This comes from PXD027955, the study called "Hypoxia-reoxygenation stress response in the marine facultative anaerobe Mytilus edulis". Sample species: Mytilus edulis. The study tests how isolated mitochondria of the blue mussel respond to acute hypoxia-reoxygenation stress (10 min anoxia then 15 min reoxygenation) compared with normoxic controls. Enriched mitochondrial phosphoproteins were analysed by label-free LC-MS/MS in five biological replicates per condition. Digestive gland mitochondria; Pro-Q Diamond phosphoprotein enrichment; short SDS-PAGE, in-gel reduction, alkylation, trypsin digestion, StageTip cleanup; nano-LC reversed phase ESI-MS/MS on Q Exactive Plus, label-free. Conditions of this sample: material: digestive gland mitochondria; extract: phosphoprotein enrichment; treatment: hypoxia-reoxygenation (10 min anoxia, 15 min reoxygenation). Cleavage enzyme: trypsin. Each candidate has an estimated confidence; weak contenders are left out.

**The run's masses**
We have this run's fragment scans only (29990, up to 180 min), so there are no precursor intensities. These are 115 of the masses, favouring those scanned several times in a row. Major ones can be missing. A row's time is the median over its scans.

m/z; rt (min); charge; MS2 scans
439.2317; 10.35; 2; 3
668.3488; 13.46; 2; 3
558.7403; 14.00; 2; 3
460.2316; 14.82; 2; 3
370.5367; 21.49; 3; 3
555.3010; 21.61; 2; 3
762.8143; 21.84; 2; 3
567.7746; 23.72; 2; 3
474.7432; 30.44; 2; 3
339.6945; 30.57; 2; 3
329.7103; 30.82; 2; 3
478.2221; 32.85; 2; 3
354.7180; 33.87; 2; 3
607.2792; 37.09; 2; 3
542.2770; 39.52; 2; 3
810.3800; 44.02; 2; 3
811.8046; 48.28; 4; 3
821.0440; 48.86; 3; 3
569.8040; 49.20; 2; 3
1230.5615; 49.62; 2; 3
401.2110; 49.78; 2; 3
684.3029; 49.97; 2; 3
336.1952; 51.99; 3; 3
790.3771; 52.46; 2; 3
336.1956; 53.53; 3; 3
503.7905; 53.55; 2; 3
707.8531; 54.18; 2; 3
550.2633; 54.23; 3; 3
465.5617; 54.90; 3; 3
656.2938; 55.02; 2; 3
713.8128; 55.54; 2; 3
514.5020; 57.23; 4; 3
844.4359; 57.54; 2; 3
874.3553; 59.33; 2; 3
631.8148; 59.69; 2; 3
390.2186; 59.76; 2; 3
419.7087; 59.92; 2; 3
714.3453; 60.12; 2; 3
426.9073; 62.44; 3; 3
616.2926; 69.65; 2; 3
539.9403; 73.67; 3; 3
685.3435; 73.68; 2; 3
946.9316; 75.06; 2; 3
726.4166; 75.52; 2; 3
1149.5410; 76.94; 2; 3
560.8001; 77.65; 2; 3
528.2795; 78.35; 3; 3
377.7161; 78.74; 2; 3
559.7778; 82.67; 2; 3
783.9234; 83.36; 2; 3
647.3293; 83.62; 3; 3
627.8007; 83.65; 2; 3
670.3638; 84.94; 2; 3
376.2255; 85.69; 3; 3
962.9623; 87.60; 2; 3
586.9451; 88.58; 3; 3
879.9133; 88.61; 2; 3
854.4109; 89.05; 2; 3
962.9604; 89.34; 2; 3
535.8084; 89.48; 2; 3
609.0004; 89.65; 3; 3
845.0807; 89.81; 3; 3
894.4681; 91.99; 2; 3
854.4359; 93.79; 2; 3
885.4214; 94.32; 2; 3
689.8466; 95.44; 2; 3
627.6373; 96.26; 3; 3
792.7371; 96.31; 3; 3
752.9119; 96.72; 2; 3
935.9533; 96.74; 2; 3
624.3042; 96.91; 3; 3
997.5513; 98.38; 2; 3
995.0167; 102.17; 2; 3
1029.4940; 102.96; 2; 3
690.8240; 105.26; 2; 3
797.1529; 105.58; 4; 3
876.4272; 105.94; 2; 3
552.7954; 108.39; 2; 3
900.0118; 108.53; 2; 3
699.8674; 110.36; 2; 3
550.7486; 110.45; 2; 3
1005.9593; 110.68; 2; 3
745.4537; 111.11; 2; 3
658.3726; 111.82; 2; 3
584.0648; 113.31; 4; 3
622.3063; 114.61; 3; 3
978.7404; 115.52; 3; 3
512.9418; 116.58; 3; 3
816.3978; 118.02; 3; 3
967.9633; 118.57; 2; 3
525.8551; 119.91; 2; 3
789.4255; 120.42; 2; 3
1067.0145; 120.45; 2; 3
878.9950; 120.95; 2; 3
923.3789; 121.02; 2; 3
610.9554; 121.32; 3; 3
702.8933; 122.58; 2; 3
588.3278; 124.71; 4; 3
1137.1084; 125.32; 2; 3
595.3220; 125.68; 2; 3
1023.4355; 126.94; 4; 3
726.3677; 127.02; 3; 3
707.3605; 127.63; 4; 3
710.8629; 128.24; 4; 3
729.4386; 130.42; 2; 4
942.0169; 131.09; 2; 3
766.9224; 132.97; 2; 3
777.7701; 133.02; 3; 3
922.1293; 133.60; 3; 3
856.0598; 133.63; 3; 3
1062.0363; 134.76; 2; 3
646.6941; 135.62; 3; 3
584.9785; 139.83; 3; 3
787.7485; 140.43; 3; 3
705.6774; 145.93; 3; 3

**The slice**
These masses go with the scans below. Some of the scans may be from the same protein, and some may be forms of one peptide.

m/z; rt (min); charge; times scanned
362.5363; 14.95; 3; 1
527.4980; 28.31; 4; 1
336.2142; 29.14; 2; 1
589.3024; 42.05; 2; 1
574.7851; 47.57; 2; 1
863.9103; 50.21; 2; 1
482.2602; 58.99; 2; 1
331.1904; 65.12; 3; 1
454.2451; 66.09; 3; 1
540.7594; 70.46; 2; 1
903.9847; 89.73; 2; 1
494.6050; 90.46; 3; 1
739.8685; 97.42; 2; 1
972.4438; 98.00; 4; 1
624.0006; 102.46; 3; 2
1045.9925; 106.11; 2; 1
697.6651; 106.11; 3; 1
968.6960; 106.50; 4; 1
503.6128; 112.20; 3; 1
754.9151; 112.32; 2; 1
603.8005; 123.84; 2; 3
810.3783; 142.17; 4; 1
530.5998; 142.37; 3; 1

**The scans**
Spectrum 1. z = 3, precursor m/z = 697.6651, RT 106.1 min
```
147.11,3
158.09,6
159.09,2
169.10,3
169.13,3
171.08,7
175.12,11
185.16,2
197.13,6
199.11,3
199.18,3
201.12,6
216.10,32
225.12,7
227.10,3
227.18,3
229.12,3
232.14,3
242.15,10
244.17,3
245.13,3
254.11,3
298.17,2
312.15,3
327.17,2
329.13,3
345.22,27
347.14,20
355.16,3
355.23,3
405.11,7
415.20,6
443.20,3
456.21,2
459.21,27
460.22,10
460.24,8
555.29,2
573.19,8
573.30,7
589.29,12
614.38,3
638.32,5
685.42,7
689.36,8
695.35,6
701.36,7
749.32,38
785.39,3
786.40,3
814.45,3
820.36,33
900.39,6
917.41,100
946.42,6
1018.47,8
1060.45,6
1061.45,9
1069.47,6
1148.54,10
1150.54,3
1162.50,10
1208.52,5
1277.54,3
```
Proposed peptide: TNMLLQLDGSTPAC[Carbamidomethyl]EDIGR
Confidence: confident
From: PMPCB (MEDL_52818, A0A8S3U3K4)
What each peak is: 158.09 = y(1)-NH3, 169.10 = internal PA, 175.12 = y(1), 199.11 = internal TP, 199.18 = internal LL-CO, 201.12 = internal LD-CO, 216.10 = b(2), 227.18 = internal LL, 229.12 = internal LD, 232.14 = y(2), 242.15 = internal LQ, 245.13 = internal ML, 329.13 = b(3)-H2O, 345.22 = y(3), 347.14 = b(3), 355.23 = internal LLQ, 405.11 = internal C[Carbamidomethyl]ED, 443.20 = b(4)-NH3, 459.21 = y(8) 2+, 460.22 = b(4), 555.29 = b(5)-H2O, 573.19 = internal PAC[Carbamidomethyl]ED, 573.30 = b(5), 589.29 = y(5), 701.36 = b(6), 749.32 = y(6), 814.45 = b(7), 820.36 = y(7), 900.39 = y(8)-NH3, 917.41 = y(8), 1018.47 = y(9), 1162.50 = y(11), 1277.54 = y(12)

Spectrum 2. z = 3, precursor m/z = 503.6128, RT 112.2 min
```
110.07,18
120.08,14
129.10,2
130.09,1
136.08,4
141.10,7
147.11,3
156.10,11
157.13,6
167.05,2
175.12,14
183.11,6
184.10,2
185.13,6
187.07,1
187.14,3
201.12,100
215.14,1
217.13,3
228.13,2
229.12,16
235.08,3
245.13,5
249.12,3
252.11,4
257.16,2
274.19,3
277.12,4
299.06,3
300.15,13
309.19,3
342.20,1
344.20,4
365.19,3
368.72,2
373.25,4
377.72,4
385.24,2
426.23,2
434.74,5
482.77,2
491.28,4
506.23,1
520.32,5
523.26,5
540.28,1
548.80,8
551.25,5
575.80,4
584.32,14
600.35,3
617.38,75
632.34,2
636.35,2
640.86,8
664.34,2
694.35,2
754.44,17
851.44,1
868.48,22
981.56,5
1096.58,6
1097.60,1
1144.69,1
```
Proposed peptide: DILADINHPFVVR
Confidence: confident
From: non-specific serine/threonine protein kinase (MEDL_26216, A0A8S3RZG8)
What each peak is: 110.07 = imm H, 120.08 = imm F, 157.13 = internal LA-CO, 175.12 = y(1), 185.13 = internal LA, 187.07 = internal AD, 201.12 = a(2), 217.13 = internal PF-CO, 228.13 = internal IN, 229.12 = b(2), 245.13 = internal PF, 252.11 = internal NH, 257.16 = y(2)-NH3, 274.19 = y(2), 300.15 = internal LAD, 309.19 = y(5) 2+, 342.20 = b(3), 344.20 = internal PFV, 365.19 = internal INH, 373.25 = y(3), 377.72 = y(6) 2+, 426.23 = y(7)-NH3 2+, 434.74 = y(7) 2+, 482.77 = y(8)-NH3 2+, 491.28 = y(8) 2+, 520.32 = y(4), 540.28 = y(9)-NH3 2+, 548.80 = y(9) 2+, 575.80 = y(10)-NH3 2+, 584.32 = y(10) 2+, 600.35 = y(5)-NH3, 617.38 = y(5), 632.34 = y(11)-NH3 2+, 640.86 = y(11) 2+, 754.44 = y(6), 868.48 = y(7), 981.56 = y(8), 1096.58 = y(9)

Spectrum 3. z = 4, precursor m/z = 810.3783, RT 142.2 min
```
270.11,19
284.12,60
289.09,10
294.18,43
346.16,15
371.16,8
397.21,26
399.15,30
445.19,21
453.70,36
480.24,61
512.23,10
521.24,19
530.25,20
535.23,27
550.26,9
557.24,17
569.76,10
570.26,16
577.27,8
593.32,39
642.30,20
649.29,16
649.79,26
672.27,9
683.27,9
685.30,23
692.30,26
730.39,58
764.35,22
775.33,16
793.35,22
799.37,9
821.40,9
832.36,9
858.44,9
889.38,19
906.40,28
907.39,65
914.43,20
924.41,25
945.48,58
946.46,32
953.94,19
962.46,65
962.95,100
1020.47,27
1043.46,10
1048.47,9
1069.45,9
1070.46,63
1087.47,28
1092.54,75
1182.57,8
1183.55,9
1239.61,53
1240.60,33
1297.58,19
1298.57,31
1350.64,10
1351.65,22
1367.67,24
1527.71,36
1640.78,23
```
Proposed peptide: QIDTHNTNYIDPGELC[Carbamidomethyl]QFFSQHLGEFK
Confidence: confident
From: EF-hand domain-containing protein (MEDL_61897, A0A8S3UX55)
What each peak is: 270.11 = internal DPG, 284.12 = internal PGE, 289.09 = internal C[Carbamidomethyl]Q, 294.18 = y(2), 346.16 = b(6)-H2O 2+, 397.21 = internal PGEL, 399.15 = internal DPGE, 453.70 = b(8)-H2O 2+, 480.24 = y(4), 535.23 = b(9)-H2O 2+, 557.24 = internal PGELC[Carbamidomethyl], 577.27 = b(5)-H2O, 593.32 = y(5), 649.29 = b(11)-H2O 2+, 649.79 = b(11)-NH3 2+, 685.30 = internal PGELC[Carbamidomethyl]Q, 692.30 = b(6)-NH3, 730.39 = y(6), 764.35 = y(12) 2+, 793.35 = b(7)-NH3, 858.44 = y(7), 906.40 = b(8)-H2O, 907.39 = b(8)-NH3, 924.41 = b(8), 945.48 = y(8), 953.94 = y(16)-NH3 2+, 962.46 = y(16) 2+, 962.95 = y(16) 2+ iso1, 1069.45 = b(9)-H2O, 1070.46 = b(9)-NH3, 1087.47 = b(9), 1092.54 = y(9), 1182.57 = b(10)-H2O, 1183.55 = b(10)-NH3, 1239.61 = y(10), 1297.58 = b(11)-H2O, 1298.57 = b(11)-NH3, 1350.64 = y(11)-NH3, 1367.67 = y(11), 1527.71 = y(12), 1640.78 = y(13)

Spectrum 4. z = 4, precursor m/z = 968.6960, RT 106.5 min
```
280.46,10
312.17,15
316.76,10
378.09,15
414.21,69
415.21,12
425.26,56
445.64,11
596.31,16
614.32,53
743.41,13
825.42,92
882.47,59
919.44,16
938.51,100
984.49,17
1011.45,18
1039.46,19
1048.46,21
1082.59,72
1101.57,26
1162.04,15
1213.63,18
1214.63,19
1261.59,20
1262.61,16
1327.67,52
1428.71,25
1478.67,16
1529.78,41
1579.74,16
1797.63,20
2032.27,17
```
Proposed peptide: IHYISPNIYC[Carbamidomethyl]C[Carbamidomethyl]GAGTAADTEM[Oxidation]TTNMISSQLELHR as its M+1 isotope
Confidence: probable
From: proteasome endopeptidase complex (MEDL_21537, A0A8S3RG78)
What each peak is: 312.17 = y(2), 378.09 = internal C[Carbamidomethyl]C[Carbamidomethyl]G, 414.21 = b(3), 425.26 = y(3), 596.31 = b(5)-H2O, 614.32 = b(5), 825.42 = b(7), 882.47 = y(7), 938.51 = b(8), 1011.45 = y(17) 2+, 1082.59 = y(9), 1101.57 = b(9), 1213.63 = y(10), 1214.63 = y(10) iso1, 1261.59 = b(10), 1327.67 = y(11), 1428.71 = y(12), 1478.67 = b(12), 1529.78 = y(13)

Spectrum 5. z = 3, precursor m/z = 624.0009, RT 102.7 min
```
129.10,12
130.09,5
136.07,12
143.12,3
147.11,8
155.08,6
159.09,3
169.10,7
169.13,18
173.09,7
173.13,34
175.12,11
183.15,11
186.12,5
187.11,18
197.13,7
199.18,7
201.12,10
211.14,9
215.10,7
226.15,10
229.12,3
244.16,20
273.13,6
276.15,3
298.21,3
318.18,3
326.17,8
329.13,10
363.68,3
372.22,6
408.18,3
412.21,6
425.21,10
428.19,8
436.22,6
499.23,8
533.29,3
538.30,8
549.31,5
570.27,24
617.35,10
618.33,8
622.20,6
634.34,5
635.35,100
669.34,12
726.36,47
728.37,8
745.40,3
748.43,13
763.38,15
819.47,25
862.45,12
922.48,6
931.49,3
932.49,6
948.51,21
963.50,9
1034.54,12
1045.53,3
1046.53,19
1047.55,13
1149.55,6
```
Proposed peptide: C[Carbamidomethyl]PAVAAVGPVEALPIYSR
Confidence: confident
From: PMPCB (MEDL_52818, A0A8S3U3K4)
What each peak is: 136.07 = imm Y, 155.08 = internal GP, 169.10 = internal PA, 169.13 = internal PV-CO, 175.12 = y(1), 183.15 = internal LP-CO, 197.13 = internal PV, 201.12 = internal VE-CO, 211.14 = internal LP, 229.12 = internal VE, 318.18 = y(5) 2+, 326.17 = internal PVE, 329.13 = b(3), 408.18 = y(3)-NH3, 425.21 = y(3), 428.19 = b(4), 499.23 = b(5), 538.30 = y(4), 570.27 = b(6), 635.35 = y(5), 669.34 = b(7), 726.36 = b(8), 748.43 = y(6), 819.47 = y(7), 922.48 = b(10), 931.49 = y(8)-NH3, 948.51 = y(8)

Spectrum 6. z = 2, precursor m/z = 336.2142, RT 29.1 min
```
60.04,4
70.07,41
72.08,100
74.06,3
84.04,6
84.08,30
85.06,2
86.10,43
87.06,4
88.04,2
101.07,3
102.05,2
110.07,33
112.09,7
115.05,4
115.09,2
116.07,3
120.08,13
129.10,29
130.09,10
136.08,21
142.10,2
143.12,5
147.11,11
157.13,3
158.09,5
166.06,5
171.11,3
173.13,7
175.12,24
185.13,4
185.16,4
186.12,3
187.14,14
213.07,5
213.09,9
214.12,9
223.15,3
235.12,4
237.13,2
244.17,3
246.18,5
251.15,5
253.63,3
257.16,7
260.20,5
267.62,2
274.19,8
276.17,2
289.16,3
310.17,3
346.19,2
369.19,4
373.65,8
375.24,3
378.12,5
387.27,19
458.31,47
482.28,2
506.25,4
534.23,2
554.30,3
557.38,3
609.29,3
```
Proposed peptide: GGVALVR
Confidence: probable
From: SEPN1 (MEDL_64883, A0A8S3V5T6)
What each peak is: 72.08 = imm V, 86.10 = imm L/I, 87.06 = a(2), 112.09 = imm R-NH3, 115.05 = b(2), 143.12 = internal VA-CO, 157.13 = internal AL-CO, 158.09 = y(1)-NH3, 171.11 = internal VA, 175.12 = y(1), 185.13 = internal AL, 186.12 = a(3), 214.12 = b(3), 257.16 = y(2)-NH3, 274.19 = y(2), 387.27 = y(3), 458.31 = y(4), 557.38 = y(5)

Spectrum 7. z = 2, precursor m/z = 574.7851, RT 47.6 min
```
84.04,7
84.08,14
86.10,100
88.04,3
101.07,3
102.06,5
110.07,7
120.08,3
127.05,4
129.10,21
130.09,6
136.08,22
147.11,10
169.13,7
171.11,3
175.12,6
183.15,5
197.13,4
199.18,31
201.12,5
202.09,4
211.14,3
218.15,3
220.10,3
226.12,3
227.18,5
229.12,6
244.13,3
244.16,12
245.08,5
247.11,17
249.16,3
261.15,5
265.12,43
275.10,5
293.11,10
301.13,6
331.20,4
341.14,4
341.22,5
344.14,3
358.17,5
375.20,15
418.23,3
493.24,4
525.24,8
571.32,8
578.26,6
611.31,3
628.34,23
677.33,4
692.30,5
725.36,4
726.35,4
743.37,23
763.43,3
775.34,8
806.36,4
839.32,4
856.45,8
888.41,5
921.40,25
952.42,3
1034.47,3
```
Proposed peptide: EYIDGPVNNK
Confidence: confident
From: EF-hand domain-containing protein (MEDL_61897, A0A8S3UX55)
What each peak is: 84.04 = imm E-H2O, 84.08 = imm K-NH3, 86.10 = imm L/I, 88.04 = imm D, 102.06 = a(1), 129.10 = y(1)-H2O, 130.09 = y(1)-NH3, 136.08 = imm Y, 147.11 = y(1), 169.13 = internal PV-CO, 197.13 = internal PV, 201.12 = internal ID-CO, 229.12 = internal ID, 244.13 = y(2)-NH3, 261.15 = y(2), 265.12 = a(2), 275.10 = b(2)-H2O, 293.11 = b(2), 358.17 = y(3)-NH3, 375.20 = y(3), 571.32 = y(5), 611.31 = y(6)-NH3, 628.34 = y(6), 725.36 = y(7)-H2O, 743.37 = y(7), 856.45 = y(8), 888.41 = b(8)

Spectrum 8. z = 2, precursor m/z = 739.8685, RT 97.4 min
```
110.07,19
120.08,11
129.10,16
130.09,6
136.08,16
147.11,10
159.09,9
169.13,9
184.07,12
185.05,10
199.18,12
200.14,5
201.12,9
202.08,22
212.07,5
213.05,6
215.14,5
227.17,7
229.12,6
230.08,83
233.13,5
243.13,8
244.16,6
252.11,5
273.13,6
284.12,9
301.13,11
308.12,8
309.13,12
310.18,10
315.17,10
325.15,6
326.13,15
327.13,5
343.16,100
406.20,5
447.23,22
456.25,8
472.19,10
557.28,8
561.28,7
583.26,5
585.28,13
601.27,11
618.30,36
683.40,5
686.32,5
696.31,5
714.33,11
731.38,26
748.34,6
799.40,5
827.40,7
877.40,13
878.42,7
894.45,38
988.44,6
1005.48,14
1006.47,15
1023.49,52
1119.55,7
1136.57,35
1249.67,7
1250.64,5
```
Proposed peptide: NDLLEYIGNHYK
Confidence: confident
From: PMPCB (MEDL_52818, A0A8S3U3K4)
What each peak is: 110.07 = imm H, 129.10 = y(1)-H2O, 130.09 = y(1)-NH3, 136.08 = imm Y, 147.11 = y(1), 199.18 = internal LL-CO, 201.12 = internal DL-CO, 202.08 = a(2), 212.07 = b(2)-H2O, 213.05 = b(2)-NH3, 215.14 = internal LE-CO, 227.17 = internal LL, 229.12 = internal DL, 230.08 = b(2), 243.13 = internal LE, 252.11 = internal NH, 273.13 = internal HY-CO, 301.13 = internal HY, 309.13 = internal GNH, 310.18 = y(2), 315.17 = a(3), 325.15 = b(3)-H2O, 326.13 = b(3)-NH3, 343.16 = b(3), 406.20 = internal LEY, 447.23 = y(3), 456.25 = b(4), 472.19 = internal GNHY, 561.28 = y(4), 601.27 = y(5)-NH3, 618.30 = y(5), 731.38 = y(6), 894.45 = y(7), 1005.48 = y(8)-H2O, 1006.47 = y(8)-NH3, 1023.49 = y(8), 1119.55 = y(9)-NH3, 1136.57 = y(9), 1249.67 = y(10)

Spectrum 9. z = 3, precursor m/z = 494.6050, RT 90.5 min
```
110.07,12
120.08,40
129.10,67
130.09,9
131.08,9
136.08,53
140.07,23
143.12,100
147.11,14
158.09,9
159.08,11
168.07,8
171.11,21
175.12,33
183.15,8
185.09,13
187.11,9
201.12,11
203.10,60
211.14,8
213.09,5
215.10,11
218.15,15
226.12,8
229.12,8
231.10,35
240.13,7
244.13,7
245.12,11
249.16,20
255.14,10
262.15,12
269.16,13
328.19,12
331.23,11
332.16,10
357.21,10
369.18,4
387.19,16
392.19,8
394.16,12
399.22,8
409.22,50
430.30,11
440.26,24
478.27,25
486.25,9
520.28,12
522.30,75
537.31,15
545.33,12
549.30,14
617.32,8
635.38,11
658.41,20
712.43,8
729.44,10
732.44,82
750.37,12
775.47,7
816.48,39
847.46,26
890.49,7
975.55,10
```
Proposed peptide: TEYLKDPLLFSR
Confidence: confident
From: RP-S18 (MEDL_33560, A0A8S3STZ8)
What each peak is: 120.08 = imm F, 136.08 = imm Y, 158.09 = y(1)-NH3, 175.12 = y(1), 183.15 = internal PL-CO, 203.10 = a(2), 211.14 = internal PL, 213.09 = b(2)-H2O, 231.10 = b(2), 244.13 = internal KD, 245.12 = y(2)-NH3, 262.15 = y(2), 357.21 = internal LKD, 392.19 = y(3)-NH3, 394.16 = b(3), 409.22 = y(3), 520.28 = internal YLKD, 522.30 = y(4), 617.32 = b(5)-H2O, 635.38 = y(5), 732.44 = y(6), 750.37 = b(6), 847.46 = y(7), 975.55 = y(8)

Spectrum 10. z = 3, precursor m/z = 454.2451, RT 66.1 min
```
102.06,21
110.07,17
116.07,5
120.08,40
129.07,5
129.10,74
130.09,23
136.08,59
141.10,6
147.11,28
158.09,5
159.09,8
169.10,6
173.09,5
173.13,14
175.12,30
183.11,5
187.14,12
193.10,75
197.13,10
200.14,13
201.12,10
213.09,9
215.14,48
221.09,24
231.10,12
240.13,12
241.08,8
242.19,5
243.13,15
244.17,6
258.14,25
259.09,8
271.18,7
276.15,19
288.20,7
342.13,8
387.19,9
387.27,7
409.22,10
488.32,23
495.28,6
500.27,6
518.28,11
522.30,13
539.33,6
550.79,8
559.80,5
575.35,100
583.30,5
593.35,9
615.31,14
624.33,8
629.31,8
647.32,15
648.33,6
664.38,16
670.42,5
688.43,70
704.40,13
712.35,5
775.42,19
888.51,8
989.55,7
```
Proposed peptide: LEETLKELEEK
Confidence: confident
From: RP-S18 (MEDL_33560, A0A8S3STZ8)
What each peak is: 102.06 = imm E, 129.10 = y(1)-H2O, 130.09 = y(1)-NH3, 147.11 = y(1), 215.14 = a(2), 243.13 = b(2), 258.14 = y(2)-H2O, 276.15 = y(2), 387.19 = y(3)-H2O, 495.28 = y(8) 2+, 500.27 = y(4)-H2O, 518.28 = y(4), 550.79 = y(9)-H2O 2+, 559.80 = y(9) 2+, 615.31 = y(10)-H2O 2+, 624.33 = y(10) 2+, 629.31 = y(5)-H2O, 647.32 = y(5), 775.42 = y(6), 888.51 = y(7), 989.55 = y(8)

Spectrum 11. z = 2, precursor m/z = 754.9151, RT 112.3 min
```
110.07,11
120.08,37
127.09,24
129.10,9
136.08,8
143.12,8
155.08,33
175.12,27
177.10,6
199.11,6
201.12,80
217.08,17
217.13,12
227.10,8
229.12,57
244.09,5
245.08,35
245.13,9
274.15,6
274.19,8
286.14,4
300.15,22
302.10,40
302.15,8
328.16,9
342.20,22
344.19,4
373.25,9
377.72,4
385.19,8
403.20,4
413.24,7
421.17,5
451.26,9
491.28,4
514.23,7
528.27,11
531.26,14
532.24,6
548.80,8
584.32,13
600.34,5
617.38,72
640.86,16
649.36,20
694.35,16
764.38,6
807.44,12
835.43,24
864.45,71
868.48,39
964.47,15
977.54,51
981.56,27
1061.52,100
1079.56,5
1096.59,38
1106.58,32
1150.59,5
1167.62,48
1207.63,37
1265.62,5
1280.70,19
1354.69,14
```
Same neutral mass as scan 2, in a different charge state and at about the same time. Shared peaks include that scan's y(6) 2+, y(7), y(8), y(8) 2+, y(9), y(9) 2+, y(10) 2+ and y(11) 2+.
Proposed peptide: DILADINHPFVVR
Confidence: confident
From: non-specific serine/threonine protein kinase (MEDL_26216, A0A8S3RZG8)
What each peak is: 110.07 = imm H, 120.08 = imm F, 175.12 = y(1), 201.12 = a(2), 217.13 = internal PF-CO, 229.12 = b(2), 245.13 = internal PF, 274.19 = y(2), 300.15 = internal LAD, 342.20 = b(3), 344.19 = internal PFV, 373.25 = y(3), 377.72 = y(6) 2+, 413.24 = b(4), 491.28 = y(8) 2+, 528.27 = b(5), 548.80 = y(9) 2+, 584.32 = y(10) 2+, 600.34 = y(5)-NH3, 617.38 = y(5), 640.86 = y(11) 2+, 868.48 = y(7), 981.56 = y(8), 1079.56 = y(9)-NH3, 1096.59 = y(9), 1150.59 = y(10)-NH3, 1167.62 = y(10), 1280.70 = y(11)
Apparently also in the isolation window: GPFTEIGINEYLR [z=2] - 155.08 = b(2), 302.15 = b(3), 403.20 = b(4), 451.26 = y(3), 532.24 = b(5), 694.35 = y(5), 807.44 = y(6), 864.45 = y(7), 977.54 = y(8), 1106.58 = y(9), 1207.63 = y(10), 1354.69 = y(11)

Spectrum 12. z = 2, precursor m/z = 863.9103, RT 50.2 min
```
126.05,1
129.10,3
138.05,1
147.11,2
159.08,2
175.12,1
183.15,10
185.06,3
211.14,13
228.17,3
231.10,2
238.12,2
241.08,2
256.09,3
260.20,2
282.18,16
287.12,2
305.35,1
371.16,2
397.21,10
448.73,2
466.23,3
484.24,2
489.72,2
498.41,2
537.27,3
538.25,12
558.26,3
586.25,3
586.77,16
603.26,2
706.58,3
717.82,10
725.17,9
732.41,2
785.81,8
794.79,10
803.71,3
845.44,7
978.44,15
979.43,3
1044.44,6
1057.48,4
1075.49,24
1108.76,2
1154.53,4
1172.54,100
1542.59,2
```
Proposed peptide: DSAPLAPPPSTSESNEK
Confidence: probable
From: NPTN (MEDL_8792, A0A8S3QEV1)
What each peak is: 129.10 = y(1)-H2O, 147.11 = y(1), 159.08 = internal SA, 183.15 = internal PL-CO, 185.06 = b(2)-H2O, 211.14 = internal PL, 256.09 = b(3)-H2O, 282.18 = internal APL, 371.16 = b(4), 466.23 = b(5)-H2O, 484.24 = b(5), 489.72 = y(9) 2+, 537.27 = b(6)-H2O, 538.25 = y(10) 2+, 586.77 = y(11) 2+, 978.44 = y(9), 1057.48 = y(10)-H2O, 1075.49 = y(10), 1154.53 = y(11)-H2O, 1172.54 = y(11)

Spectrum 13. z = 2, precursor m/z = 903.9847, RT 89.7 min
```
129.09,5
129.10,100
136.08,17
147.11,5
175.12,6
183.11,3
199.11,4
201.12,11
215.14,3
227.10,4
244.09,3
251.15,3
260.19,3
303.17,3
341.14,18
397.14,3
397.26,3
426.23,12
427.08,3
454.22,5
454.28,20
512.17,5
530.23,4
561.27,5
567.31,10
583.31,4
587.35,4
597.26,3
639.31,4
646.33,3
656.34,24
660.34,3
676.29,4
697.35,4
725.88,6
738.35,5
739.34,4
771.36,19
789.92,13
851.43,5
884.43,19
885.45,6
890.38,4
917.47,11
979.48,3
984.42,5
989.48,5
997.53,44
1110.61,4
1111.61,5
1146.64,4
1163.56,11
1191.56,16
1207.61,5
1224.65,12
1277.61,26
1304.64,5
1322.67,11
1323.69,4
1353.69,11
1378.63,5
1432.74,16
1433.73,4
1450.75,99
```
Proposed peptide: DLKPENILLDSDGHIK
Confidence: confident
From: non-specific serine/threonine protein kinase (MEDL_26216, A0A8S3RZG8)
What each peak is: 129.10 = y(1)-H2O, 147.11 = y(1), 199.11 = internal PE-CO, 201.12 = a(2), 227.10 = internal PE, 244.09 = internal EN, 251.15 = internal HI, 260.19 = y(2), 341.14 = internal PEN, 397.14 = internal SDGH, 397.26 = y(3), 454.28 = y(4), 567.31 = b(10)-H2O 2+, 583.31 = b(5), 639.31 = y(6)-NH3, 656.34 = y(6), 697.35 = b(6), 725.88 = y(13) 2+, 771.36 = y(7), 789.92 = y(14) 2+, 997.53 = y(9), 1110.61 = y(10), 1111.61 = y(10) iso1, 1224.65 = y(11), 1353.69 = b(12), 1432.74 = y(13)-H2O, 1433.73 = y(13)-NH3, 1450.75 = y(13)

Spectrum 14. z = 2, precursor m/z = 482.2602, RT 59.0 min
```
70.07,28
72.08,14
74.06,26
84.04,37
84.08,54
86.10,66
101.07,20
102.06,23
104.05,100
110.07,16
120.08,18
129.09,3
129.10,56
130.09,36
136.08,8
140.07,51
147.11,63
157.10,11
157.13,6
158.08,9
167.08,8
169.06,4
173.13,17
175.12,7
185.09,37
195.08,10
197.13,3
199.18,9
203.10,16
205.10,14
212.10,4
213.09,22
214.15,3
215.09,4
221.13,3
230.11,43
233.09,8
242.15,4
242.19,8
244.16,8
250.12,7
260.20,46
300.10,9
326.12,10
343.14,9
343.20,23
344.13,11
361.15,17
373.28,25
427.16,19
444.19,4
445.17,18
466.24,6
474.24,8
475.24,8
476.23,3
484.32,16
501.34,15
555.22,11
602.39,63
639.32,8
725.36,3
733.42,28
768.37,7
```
Proposed peptide: ETMTQILK
Confidence: probable
From: non-specific serine/threonine protein kinase (MEDL_26216, A0A8S3RZG8)
What each peak is: 74.06 = imm T, 84.04 = imm E-H2O, 84.08 = imm K-NH3, 86.10 = imm L/I, 101.07 = imm Q, 102.06 = a(1), 104.05 = imm M, 129.10 = y(1)-H2O, 130.09 = y(1)-NH3, 147.11 = y(1), 203.10 = a(2), 205.10 = internal TM-CO, 212.10 = internal TQ-H2O, 213.09 = b(2)-H2O, 214.15 = internal QI-CO, 215.09 = internal TM-H2O, 230.11 = internal TQ, 233.09 = internal TM, 242.15 = internal QI, 242.19 = y(2)-H2O, 260.20 = y(2), 343.14 = internal MTQ-H2O, 343.20 = internal TQI, 344.13 = b(3)-H2O, 361.15 = internal MTQ, 373.28 = y(3), 445.17 = b(4)-H2O, 474.24 = internal MTQI, 484.32 = y(4)-NH3, 501.34 = y(4), 602.39 = y(5), 733.42 = y(6)

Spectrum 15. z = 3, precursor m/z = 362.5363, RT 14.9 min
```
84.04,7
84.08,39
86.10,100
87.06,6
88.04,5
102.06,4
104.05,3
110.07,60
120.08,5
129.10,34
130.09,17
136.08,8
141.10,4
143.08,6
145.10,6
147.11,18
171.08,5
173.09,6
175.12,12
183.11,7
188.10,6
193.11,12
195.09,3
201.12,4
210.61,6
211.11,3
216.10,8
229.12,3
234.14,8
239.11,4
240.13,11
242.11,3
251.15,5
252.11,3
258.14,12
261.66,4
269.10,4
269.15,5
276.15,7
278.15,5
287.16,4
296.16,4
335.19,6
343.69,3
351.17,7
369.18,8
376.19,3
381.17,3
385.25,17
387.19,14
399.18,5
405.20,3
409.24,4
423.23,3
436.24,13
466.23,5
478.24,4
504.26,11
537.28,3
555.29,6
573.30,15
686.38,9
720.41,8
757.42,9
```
Proposed peptide: no reliable match

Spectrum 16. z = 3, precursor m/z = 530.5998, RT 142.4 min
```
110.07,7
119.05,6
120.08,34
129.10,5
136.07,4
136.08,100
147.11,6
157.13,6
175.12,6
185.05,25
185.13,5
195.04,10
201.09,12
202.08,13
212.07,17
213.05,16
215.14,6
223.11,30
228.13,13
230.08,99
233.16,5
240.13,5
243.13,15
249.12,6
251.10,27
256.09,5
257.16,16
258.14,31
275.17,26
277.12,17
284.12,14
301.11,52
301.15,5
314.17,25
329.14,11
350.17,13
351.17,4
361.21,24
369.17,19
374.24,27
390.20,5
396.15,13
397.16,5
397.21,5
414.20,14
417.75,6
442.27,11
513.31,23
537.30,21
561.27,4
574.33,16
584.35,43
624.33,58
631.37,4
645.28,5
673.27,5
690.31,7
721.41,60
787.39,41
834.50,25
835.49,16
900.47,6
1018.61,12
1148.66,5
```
Proposed peptide: DNALFELYSYVQK
Confidence: confident
From: PLXNA (MEDL_5038, A0A8S3Q238)
What each peak is: 120.08 = imm F, 129.10 = y(1)-H2O, 136.08 = imm Y, 147.11 = y(1), 157.13 = internal AL-CO, 185.13 = internal AL, 202.08 = a(2), 212.07 = b(2)-H2O, 213.05 = b(2)-NH3, 215.14 = internal EL-CO, 223.11 = internal YS-CO, 228.13 = internal VQ, 230.08 = b(2), 243.13 = internal EL, 249.12 = internal FE-CO, 251.10 = internal YS, 257.16 = y(2)-H2O, 258.14 = y(2)-NH3, 275.17 = y(2), 277.12 = internal FE, 301.11 = b(3), 350.17 = internal SYV, 374.24 = y(3), 390.20 = internal LFE, 414.20 = b(4), 537.30 = y(4), 561.27 = b(5), 624.33 = y(5), 673.27 = b(6)-NH3, 690.31 = b(6), 787.39 = y(6), 900.47 = y(7)
Apparently also in the isolation window: DNVIEAIIHAAGPIR [z=3] - 175.12 = y(1), 329.14 = b(3), 442.27 = y(4), 513.31 = y(5), 584.35 = y(6), 721.41 = y(7), 1018.61 = y(10)

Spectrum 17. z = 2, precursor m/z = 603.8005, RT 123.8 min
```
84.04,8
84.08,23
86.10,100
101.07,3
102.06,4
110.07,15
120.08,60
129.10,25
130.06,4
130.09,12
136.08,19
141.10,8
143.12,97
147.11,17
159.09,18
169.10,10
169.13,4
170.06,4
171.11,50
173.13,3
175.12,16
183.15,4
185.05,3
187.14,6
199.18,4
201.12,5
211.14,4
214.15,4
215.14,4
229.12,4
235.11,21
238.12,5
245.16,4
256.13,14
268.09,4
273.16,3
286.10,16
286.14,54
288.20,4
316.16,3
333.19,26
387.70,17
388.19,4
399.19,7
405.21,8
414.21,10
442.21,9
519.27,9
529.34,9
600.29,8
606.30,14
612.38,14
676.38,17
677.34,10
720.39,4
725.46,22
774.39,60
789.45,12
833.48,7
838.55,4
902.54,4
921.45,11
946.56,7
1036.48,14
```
Proposed peptide: GLDFPASWWK
Confidence: confident
From: EF-hand domain-containing protein (MEDL_61897, A0A8S3UX55)
What each peak is: 84.08 = imm K-NH3, 86.10 = imm L/I, 120.08 = imm F, 129.10 = y(1)-H2O, 130.09 = y(1)-NH3, 141.10 = internal PA-CO, 143.12 = a(2), 147.11 = y(1), 159.09 = imm W, 169.10 = internal PA, 171.11 = b(2), 201.12 = internal LD-CO, 229.12 = internal LD, 238.12 = internal PAS-H2O, 256.13 = internal PAS, 286.14 = b(3), 316.16 = y(2)-NH3, 333.19 = y(2), 387.70 = y(6) 2+, 442.21 = internal PASW, 519.27 = y(3), 606.30 = y(4), 677.34 = y(5), 774.39 = y(6), 921.45 = y(7), 1036.48 = y(8)

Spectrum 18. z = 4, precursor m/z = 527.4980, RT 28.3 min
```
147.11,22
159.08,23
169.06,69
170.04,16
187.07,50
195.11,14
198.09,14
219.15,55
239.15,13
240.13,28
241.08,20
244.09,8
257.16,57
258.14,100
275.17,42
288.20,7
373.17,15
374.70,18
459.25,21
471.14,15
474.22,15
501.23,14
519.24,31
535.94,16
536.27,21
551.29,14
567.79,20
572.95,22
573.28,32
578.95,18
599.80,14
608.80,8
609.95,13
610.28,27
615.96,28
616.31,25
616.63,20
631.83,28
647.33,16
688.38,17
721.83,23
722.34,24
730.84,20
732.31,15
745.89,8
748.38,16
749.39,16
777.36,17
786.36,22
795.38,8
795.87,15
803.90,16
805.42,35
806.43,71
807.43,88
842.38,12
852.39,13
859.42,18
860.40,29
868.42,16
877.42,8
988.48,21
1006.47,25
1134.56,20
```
Proposed peptide: no peptide assigned

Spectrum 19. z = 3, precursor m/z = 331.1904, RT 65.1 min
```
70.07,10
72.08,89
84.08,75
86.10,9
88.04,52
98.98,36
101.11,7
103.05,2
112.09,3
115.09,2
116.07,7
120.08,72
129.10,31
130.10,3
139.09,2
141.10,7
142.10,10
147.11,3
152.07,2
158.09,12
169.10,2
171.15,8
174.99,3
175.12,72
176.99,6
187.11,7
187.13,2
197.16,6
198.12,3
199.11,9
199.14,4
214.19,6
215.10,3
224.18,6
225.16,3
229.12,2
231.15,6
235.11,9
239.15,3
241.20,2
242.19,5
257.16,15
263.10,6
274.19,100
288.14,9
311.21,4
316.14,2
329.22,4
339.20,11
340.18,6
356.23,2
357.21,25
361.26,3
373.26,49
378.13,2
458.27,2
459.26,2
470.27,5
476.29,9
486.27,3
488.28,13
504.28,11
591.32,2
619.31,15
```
Proposed peptide: KLDFDVVR
Confidence: confident
From: proteasome endopeptidase complex (MEDL_21537, A0A8S3RG78)
What each peak is: 72.08 = imm V, 84.08 = imm K-NH3, 86.10 = imm L/I, 88.04 = imm D, 101.11 = a(1), 112.09 = imm R-NH3, 120.08 = imm F, 158.09 = y(1)-NH3, 171.15 = internal VV-CO, 175.12 = y(1), 187.11 = internal DV-CO, 187.13 = y(3) 2+, 199.14 = internal VV, 214.19 = a(2), 215.10 = internal DV, 224.18 = b(2)-H2O, 225.16 = b(2)-NH3, 229.12 = internal LD, 235.11 = internal DF-CO, 242.19 = b(2), 257.16 = y(2)-NH3, 263.10 = internal DF, 274.19 = y(2), 329.22 = a(3), 339.20 = b(3)-H2O, 340.18 = b(3)-NH3, 356.23 = y(3)-NH3, 357.21 = b(3), 373.26 = y(3), 378.13 = internal DFD, 470.27 = y(4)-H2O, 476.29 = a(4), 486.27 = b(4)-H2O, 488.28 = y(4), 504.28 = b(4), 619.31 = b(5)

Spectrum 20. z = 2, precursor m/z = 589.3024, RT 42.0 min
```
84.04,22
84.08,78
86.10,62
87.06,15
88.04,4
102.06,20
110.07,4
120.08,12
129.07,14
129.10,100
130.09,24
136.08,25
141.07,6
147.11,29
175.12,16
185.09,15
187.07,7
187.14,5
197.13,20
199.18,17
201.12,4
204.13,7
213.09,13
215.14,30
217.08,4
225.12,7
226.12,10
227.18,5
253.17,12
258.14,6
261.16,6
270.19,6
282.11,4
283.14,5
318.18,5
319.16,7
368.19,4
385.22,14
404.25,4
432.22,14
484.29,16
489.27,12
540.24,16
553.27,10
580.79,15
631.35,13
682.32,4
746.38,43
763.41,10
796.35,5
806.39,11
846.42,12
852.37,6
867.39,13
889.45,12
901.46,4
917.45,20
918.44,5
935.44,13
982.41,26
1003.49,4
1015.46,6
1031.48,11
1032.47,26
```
Proposed peptide: LRDVFDNGNK
Confidence: confident
From: non-specific serine/threonine protein kinase (MEDL_26216, A0A8S3RZG8)
What each peak is: 84.08 = imm K-NH3, 86.10 = imm L/I, 87.06 = imm N, 88.04 = imm D, 120.08 = imm F, 129.10 = y(1)-H2O, 130.09 = y(1)-NH3, 147.11 = y(1), 253.17 = b(2)-NH3, 261.16 = y(2), 270.19 = b(2), 318.18 = y(3), 368.19 = b(3)-NH3, 385.22 = b(3), 432.22 = y(4), 484.29 = b(4), 580.79 = precursor-NH3 2+, 631.35 = b(5), 746.38 = b(6), 889.45 = a(8), 917.45 = b(8), 1003.49 = a(9), 1031.48 = b(9)

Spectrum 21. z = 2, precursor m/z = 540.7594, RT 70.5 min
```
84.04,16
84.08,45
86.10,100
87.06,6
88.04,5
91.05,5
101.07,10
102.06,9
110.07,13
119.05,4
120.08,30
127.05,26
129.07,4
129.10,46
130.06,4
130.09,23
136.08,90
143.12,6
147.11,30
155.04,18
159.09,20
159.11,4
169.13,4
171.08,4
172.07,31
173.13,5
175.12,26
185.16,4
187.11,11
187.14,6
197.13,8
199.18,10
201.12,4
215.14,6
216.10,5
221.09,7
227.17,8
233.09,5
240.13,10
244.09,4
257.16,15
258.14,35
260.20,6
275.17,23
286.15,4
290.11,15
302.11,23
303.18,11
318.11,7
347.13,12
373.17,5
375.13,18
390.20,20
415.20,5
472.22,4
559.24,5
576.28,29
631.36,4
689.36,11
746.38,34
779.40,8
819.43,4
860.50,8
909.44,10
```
Proposed peptide: GNYGLWDQK
Confidence: confident
From: Carboxylic ester hydrolase (MEDL_38489, A0A8S3SUS3)
What each peak is: 84.04 = imm Q-NH3, 84.08 = imm K-NH3, 86.10 = imm L/I, 87.06 = imm N, 88.04 = imm D, 101.07 = imm Q, 129.10 = y(1)-H2O, 130.09 = y(1)-NH3, 136.08 = imm Y, 147.11 = y(1), 155.04 = b(2)-NH3, 159.09 = imm W, 172.07 = b(2), 216.10 = internal DQ-CO, 221.09 = internal YG, 244.09 = internal DQ, 257.16 = y(2)-H2O, 258.14 = y(2)-NH3, 275.17 = y(2), 302.11 = internal WD, 318.11 = b(3)-NH3, 373.17 = y(3)-NH3, 375.13 = b(4)-NH3, 390.20 = y(3), 415.20 = internal LWD, 559.24 = y(4)-NH3, 576.28 = y(4), 689.36 = y(5), 746.38 = y(6), 909.44 = y(7)

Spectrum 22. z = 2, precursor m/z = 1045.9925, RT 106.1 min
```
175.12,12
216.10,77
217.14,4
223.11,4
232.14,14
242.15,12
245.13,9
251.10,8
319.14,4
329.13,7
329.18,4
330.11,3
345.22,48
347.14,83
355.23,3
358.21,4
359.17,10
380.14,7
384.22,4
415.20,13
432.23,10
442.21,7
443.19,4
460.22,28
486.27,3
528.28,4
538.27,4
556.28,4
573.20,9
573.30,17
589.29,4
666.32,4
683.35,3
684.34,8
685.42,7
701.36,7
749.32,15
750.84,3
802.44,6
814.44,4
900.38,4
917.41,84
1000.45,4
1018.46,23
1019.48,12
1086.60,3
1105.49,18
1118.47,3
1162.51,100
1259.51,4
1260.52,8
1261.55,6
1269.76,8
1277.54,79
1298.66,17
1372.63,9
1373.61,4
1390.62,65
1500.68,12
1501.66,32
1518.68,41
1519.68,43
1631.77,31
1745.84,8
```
Same neutral mass as scan 1, at another charge and at about the same time. Shared peaks include scan 1's y(2), y(3), y(5), y(6), y(8), y(9), y(11) and y(12).
Proposed peptide: TNMLLQLDGSTPAC[Carbamidomethyl]EDIGR
Confidence: confident
From: PMPCB (MEDL_52818, A0A8S3U3K4)
What each peak is: 175.12 = y(1), 216.10 = b(2), 217.14 = internal ML-CO, 232.14 = y(2), 242.15 = internal LQ, 245.13 = internal ML, 319.14 = a(3), 329.13 = b(3)-H2O, 330.11 = b(3)-NH3, 345.22 = y(3), 347.14 = b(3), 355.23 = internal LLQ, 358.21 = internal MLL, 359.17 = internal NML, 432.23 = a(4), 442.21 = b(4)-H2O, 443.19 = b(4)-NH3, 460.22 = b(4), 486.27 = internal MLLQ, 556.28 = b(5)-NH3, 573.20 = internal PAC[Carbamidomethyl]ED, 573.30 = b(5), 589.29 = y(5), 683.35 = b(6)-H2O, 684.34 = b(6)-NH3, 701.36 = b(6), 749.32 = y(6), 750.84 = y(14)-H2O 2+, 814.44 = b(7), 900.38 = y(8)-NH3, 917.41 = y(8), 1000.45 = y(9)-H2O, 1018.46 = y(9), 1105.49 = y(10), 1162.51 = y(11), 1277.54 = y(12), 1390.62 = y(13), 1500.68 = y(14)-H2O, 1501.66 = y(14)-NH3, 1518.68 = y(14), 1519.68 = y(14) iso1

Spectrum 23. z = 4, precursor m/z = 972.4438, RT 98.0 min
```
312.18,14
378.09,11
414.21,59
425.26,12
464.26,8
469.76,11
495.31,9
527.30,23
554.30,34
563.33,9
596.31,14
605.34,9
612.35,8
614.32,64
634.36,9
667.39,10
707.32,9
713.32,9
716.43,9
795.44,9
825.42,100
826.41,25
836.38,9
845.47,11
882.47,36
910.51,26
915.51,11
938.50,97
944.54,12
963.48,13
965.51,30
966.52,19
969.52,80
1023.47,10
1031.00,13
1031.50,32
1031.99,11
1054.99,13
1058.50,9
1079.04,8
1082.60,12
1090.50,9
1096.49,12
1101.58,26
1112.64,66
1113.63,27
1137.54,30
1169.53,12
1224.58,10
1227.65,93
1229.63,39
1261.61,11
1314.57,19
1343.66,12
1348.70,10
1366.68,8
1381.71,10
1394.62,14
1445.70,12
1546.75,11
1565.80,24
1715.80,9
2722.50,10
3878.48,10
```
Proposed peptide: IHYISPNIYC[Carbamidomethyl]C[Carbamidomethyl]GAGTAADTEM[Oxidation]TTNM[Oxidation]ISSQLELHR
Confidence: confident
From: proteasome endopeptidase complex (MEDL_21537, A0A8S3RG78)
What each peak is: 312.18 = y(2), 378.09 = internal C[Carbamidomethyl]C[Carbamidomethyl]G, 414.21 = b(3), 425.26 = y(3), 469.76 = b(8) 2+, 527.30 = b(4), 554.30 = y(4), 596.31 = b(5)-H2O, 614.32 = b(5), 667.39 = y(5), 795.44 = y(6), 825.42 = b(7), 882.47 = y(7), 938.50 = b(8), 969.52 = y(8), 1054.99 = y(18) 2+, 1058.50 = y(19)-CH4SO 2+, 1082.60 = y(9), 1090.50 = y(19) 2+, 1101.58 = b(9), 1137.54 = y(21)-CH4SO 2+, 1169.53 = y(21) 2+, 1224.58 = y(23)-H2O 2+, 1229.63 = y(10), 1261.61 = b(10), 1343.66 = y(11)

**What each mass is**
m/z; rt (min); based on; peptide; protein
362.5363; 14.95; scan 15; unknown; -
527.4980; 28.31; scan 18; unknown; -
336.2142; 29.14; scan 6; GGVALVR; SEPN1 (A0A8S3V5T6)
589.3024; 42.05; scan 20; LRDVFDNGNK; non-specific serine/threonine protein kinase (A0A8S3RZG8)
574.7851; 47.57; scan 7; EYIDGPVNNK; EF-hand domain-containing protein (A0A8S3UX55)
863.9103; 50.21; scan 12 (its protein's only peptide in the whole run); DSAPLAPPPSTSESNEK; NPTN (A0A8S3QEV1) (rests on one peptide)
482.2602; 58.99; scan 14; ETMTQILK; non-specific serine/threonine protein kinase (A0A8S3RZG8)
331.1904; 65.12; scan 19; KLDFDVVR; proteasome endopeptidase complex (A0A8S3RG78)
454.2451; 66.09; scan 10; LEETLKELEEK; RP-S18 (A0A8S3STZ8)
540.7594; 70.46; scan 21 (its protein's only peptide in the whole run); GNYGLWDQK; Carboxylic ester hydrolase (A0A8S3SUS3) (rests on one peptide)
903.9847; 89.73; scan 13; DLKPENILLDSDGHIK; non-specific serine/threonine protein kinase (A0A8S3RZG8)
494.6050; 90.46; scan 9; TEYLKDPLLFSR; RP-S18 (A0A8S3STZ8)
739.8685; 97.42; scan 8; NDLLEYIGNHYK; PMPCB (A0A8S3U3K4)
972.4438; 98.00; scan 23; IHYISPNIYC[Carbamidomethyl]C[Carbamidomethyl]GAGTAADTEM[Oxidation]TTNM[Oxidation]ISSQLELHR; proteasome endopeptidase complex (A0A8S3RG78)
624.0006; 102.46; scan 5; C[Carbamidomethyl]PAVAAVGPVEALPIYSR; PMPCB (A0A8S3U3K4)
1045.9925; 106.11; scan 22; TNMLLQLDGSTPAC[Carbamidomethyl]EDIGR; PMPCB (A0A8S3U3K4)
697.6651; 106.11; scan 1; TNMLLQLDGSTPAC[Carbamidomethyl]EDIGR; PMPCB (A0A8S3U3K4)
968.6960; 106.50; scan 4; IHYISPNIYC[Carbamidomethyl]C[Carbamidomethyl]GAGTAADTEM[Oxidation]TTNMISSQLELHR as its M+1 isotope; proteasome endopeptidase complex (A0A8S3RG78)
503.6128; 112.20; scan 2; DILADINHPFVVR; non-specific serine/threonine protein kinase (A0A8S3RZG8)
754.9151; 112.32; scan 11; DILADINHPFVVR; non-specific serine/threonine protein kinase (A0A8S3RZG8)
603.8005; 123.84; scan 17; GLDFPASWWK; EF-hand domain-containing protein (A0A8S3UX55)
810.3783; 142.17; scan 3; QIDTHNTNYIDPGELC[Carbamidomethyl]QFFSQHLGEFK; EF-hand domain-containing protein (A0A8S3UX55)
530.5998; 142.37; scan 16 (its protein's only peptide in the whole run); DNALFELYSYVQK; PLXNA (A0A8S3Q238) (rests on one peptide)

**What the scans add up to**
- Scans 1, 5, 8 and 22: 3 peptides of PMPCB (MEDL_52818, A0A8S3U3K4). These scans cover residues 211-222, 380-398 and 436-453 of its 463 residues.
- Scans 2, 11, 13, 14 and 20: 4 peptides of non-specific serine/threonine protein kinase (MEDL_26216, A0A8S3RZG8). These scans cover residues 111-123, 184-199, 266-273 and 447-456 of its 656 residues.
- Scans 3, 7 and 17: 3 peptides of EF-hand domain-containing protein (MEDL_61897, A0A8S3UX55). These scans cover residues 36-62 and 289-308 of its 311 residues.
- Scans 4, 19 and 23: 2 peptides of proteasome endopeptidase complex (MEDL_21537, A0A8S3RG78). These scans cover residues 71-104 and 255-262 of its 272 residues.
- Scans 9 and 10: 2 peptides of RP-S18 (MEDL_33560, A0A8S3STZ8). These scans cover residues 91-101 and 160-171 of its 174 residues.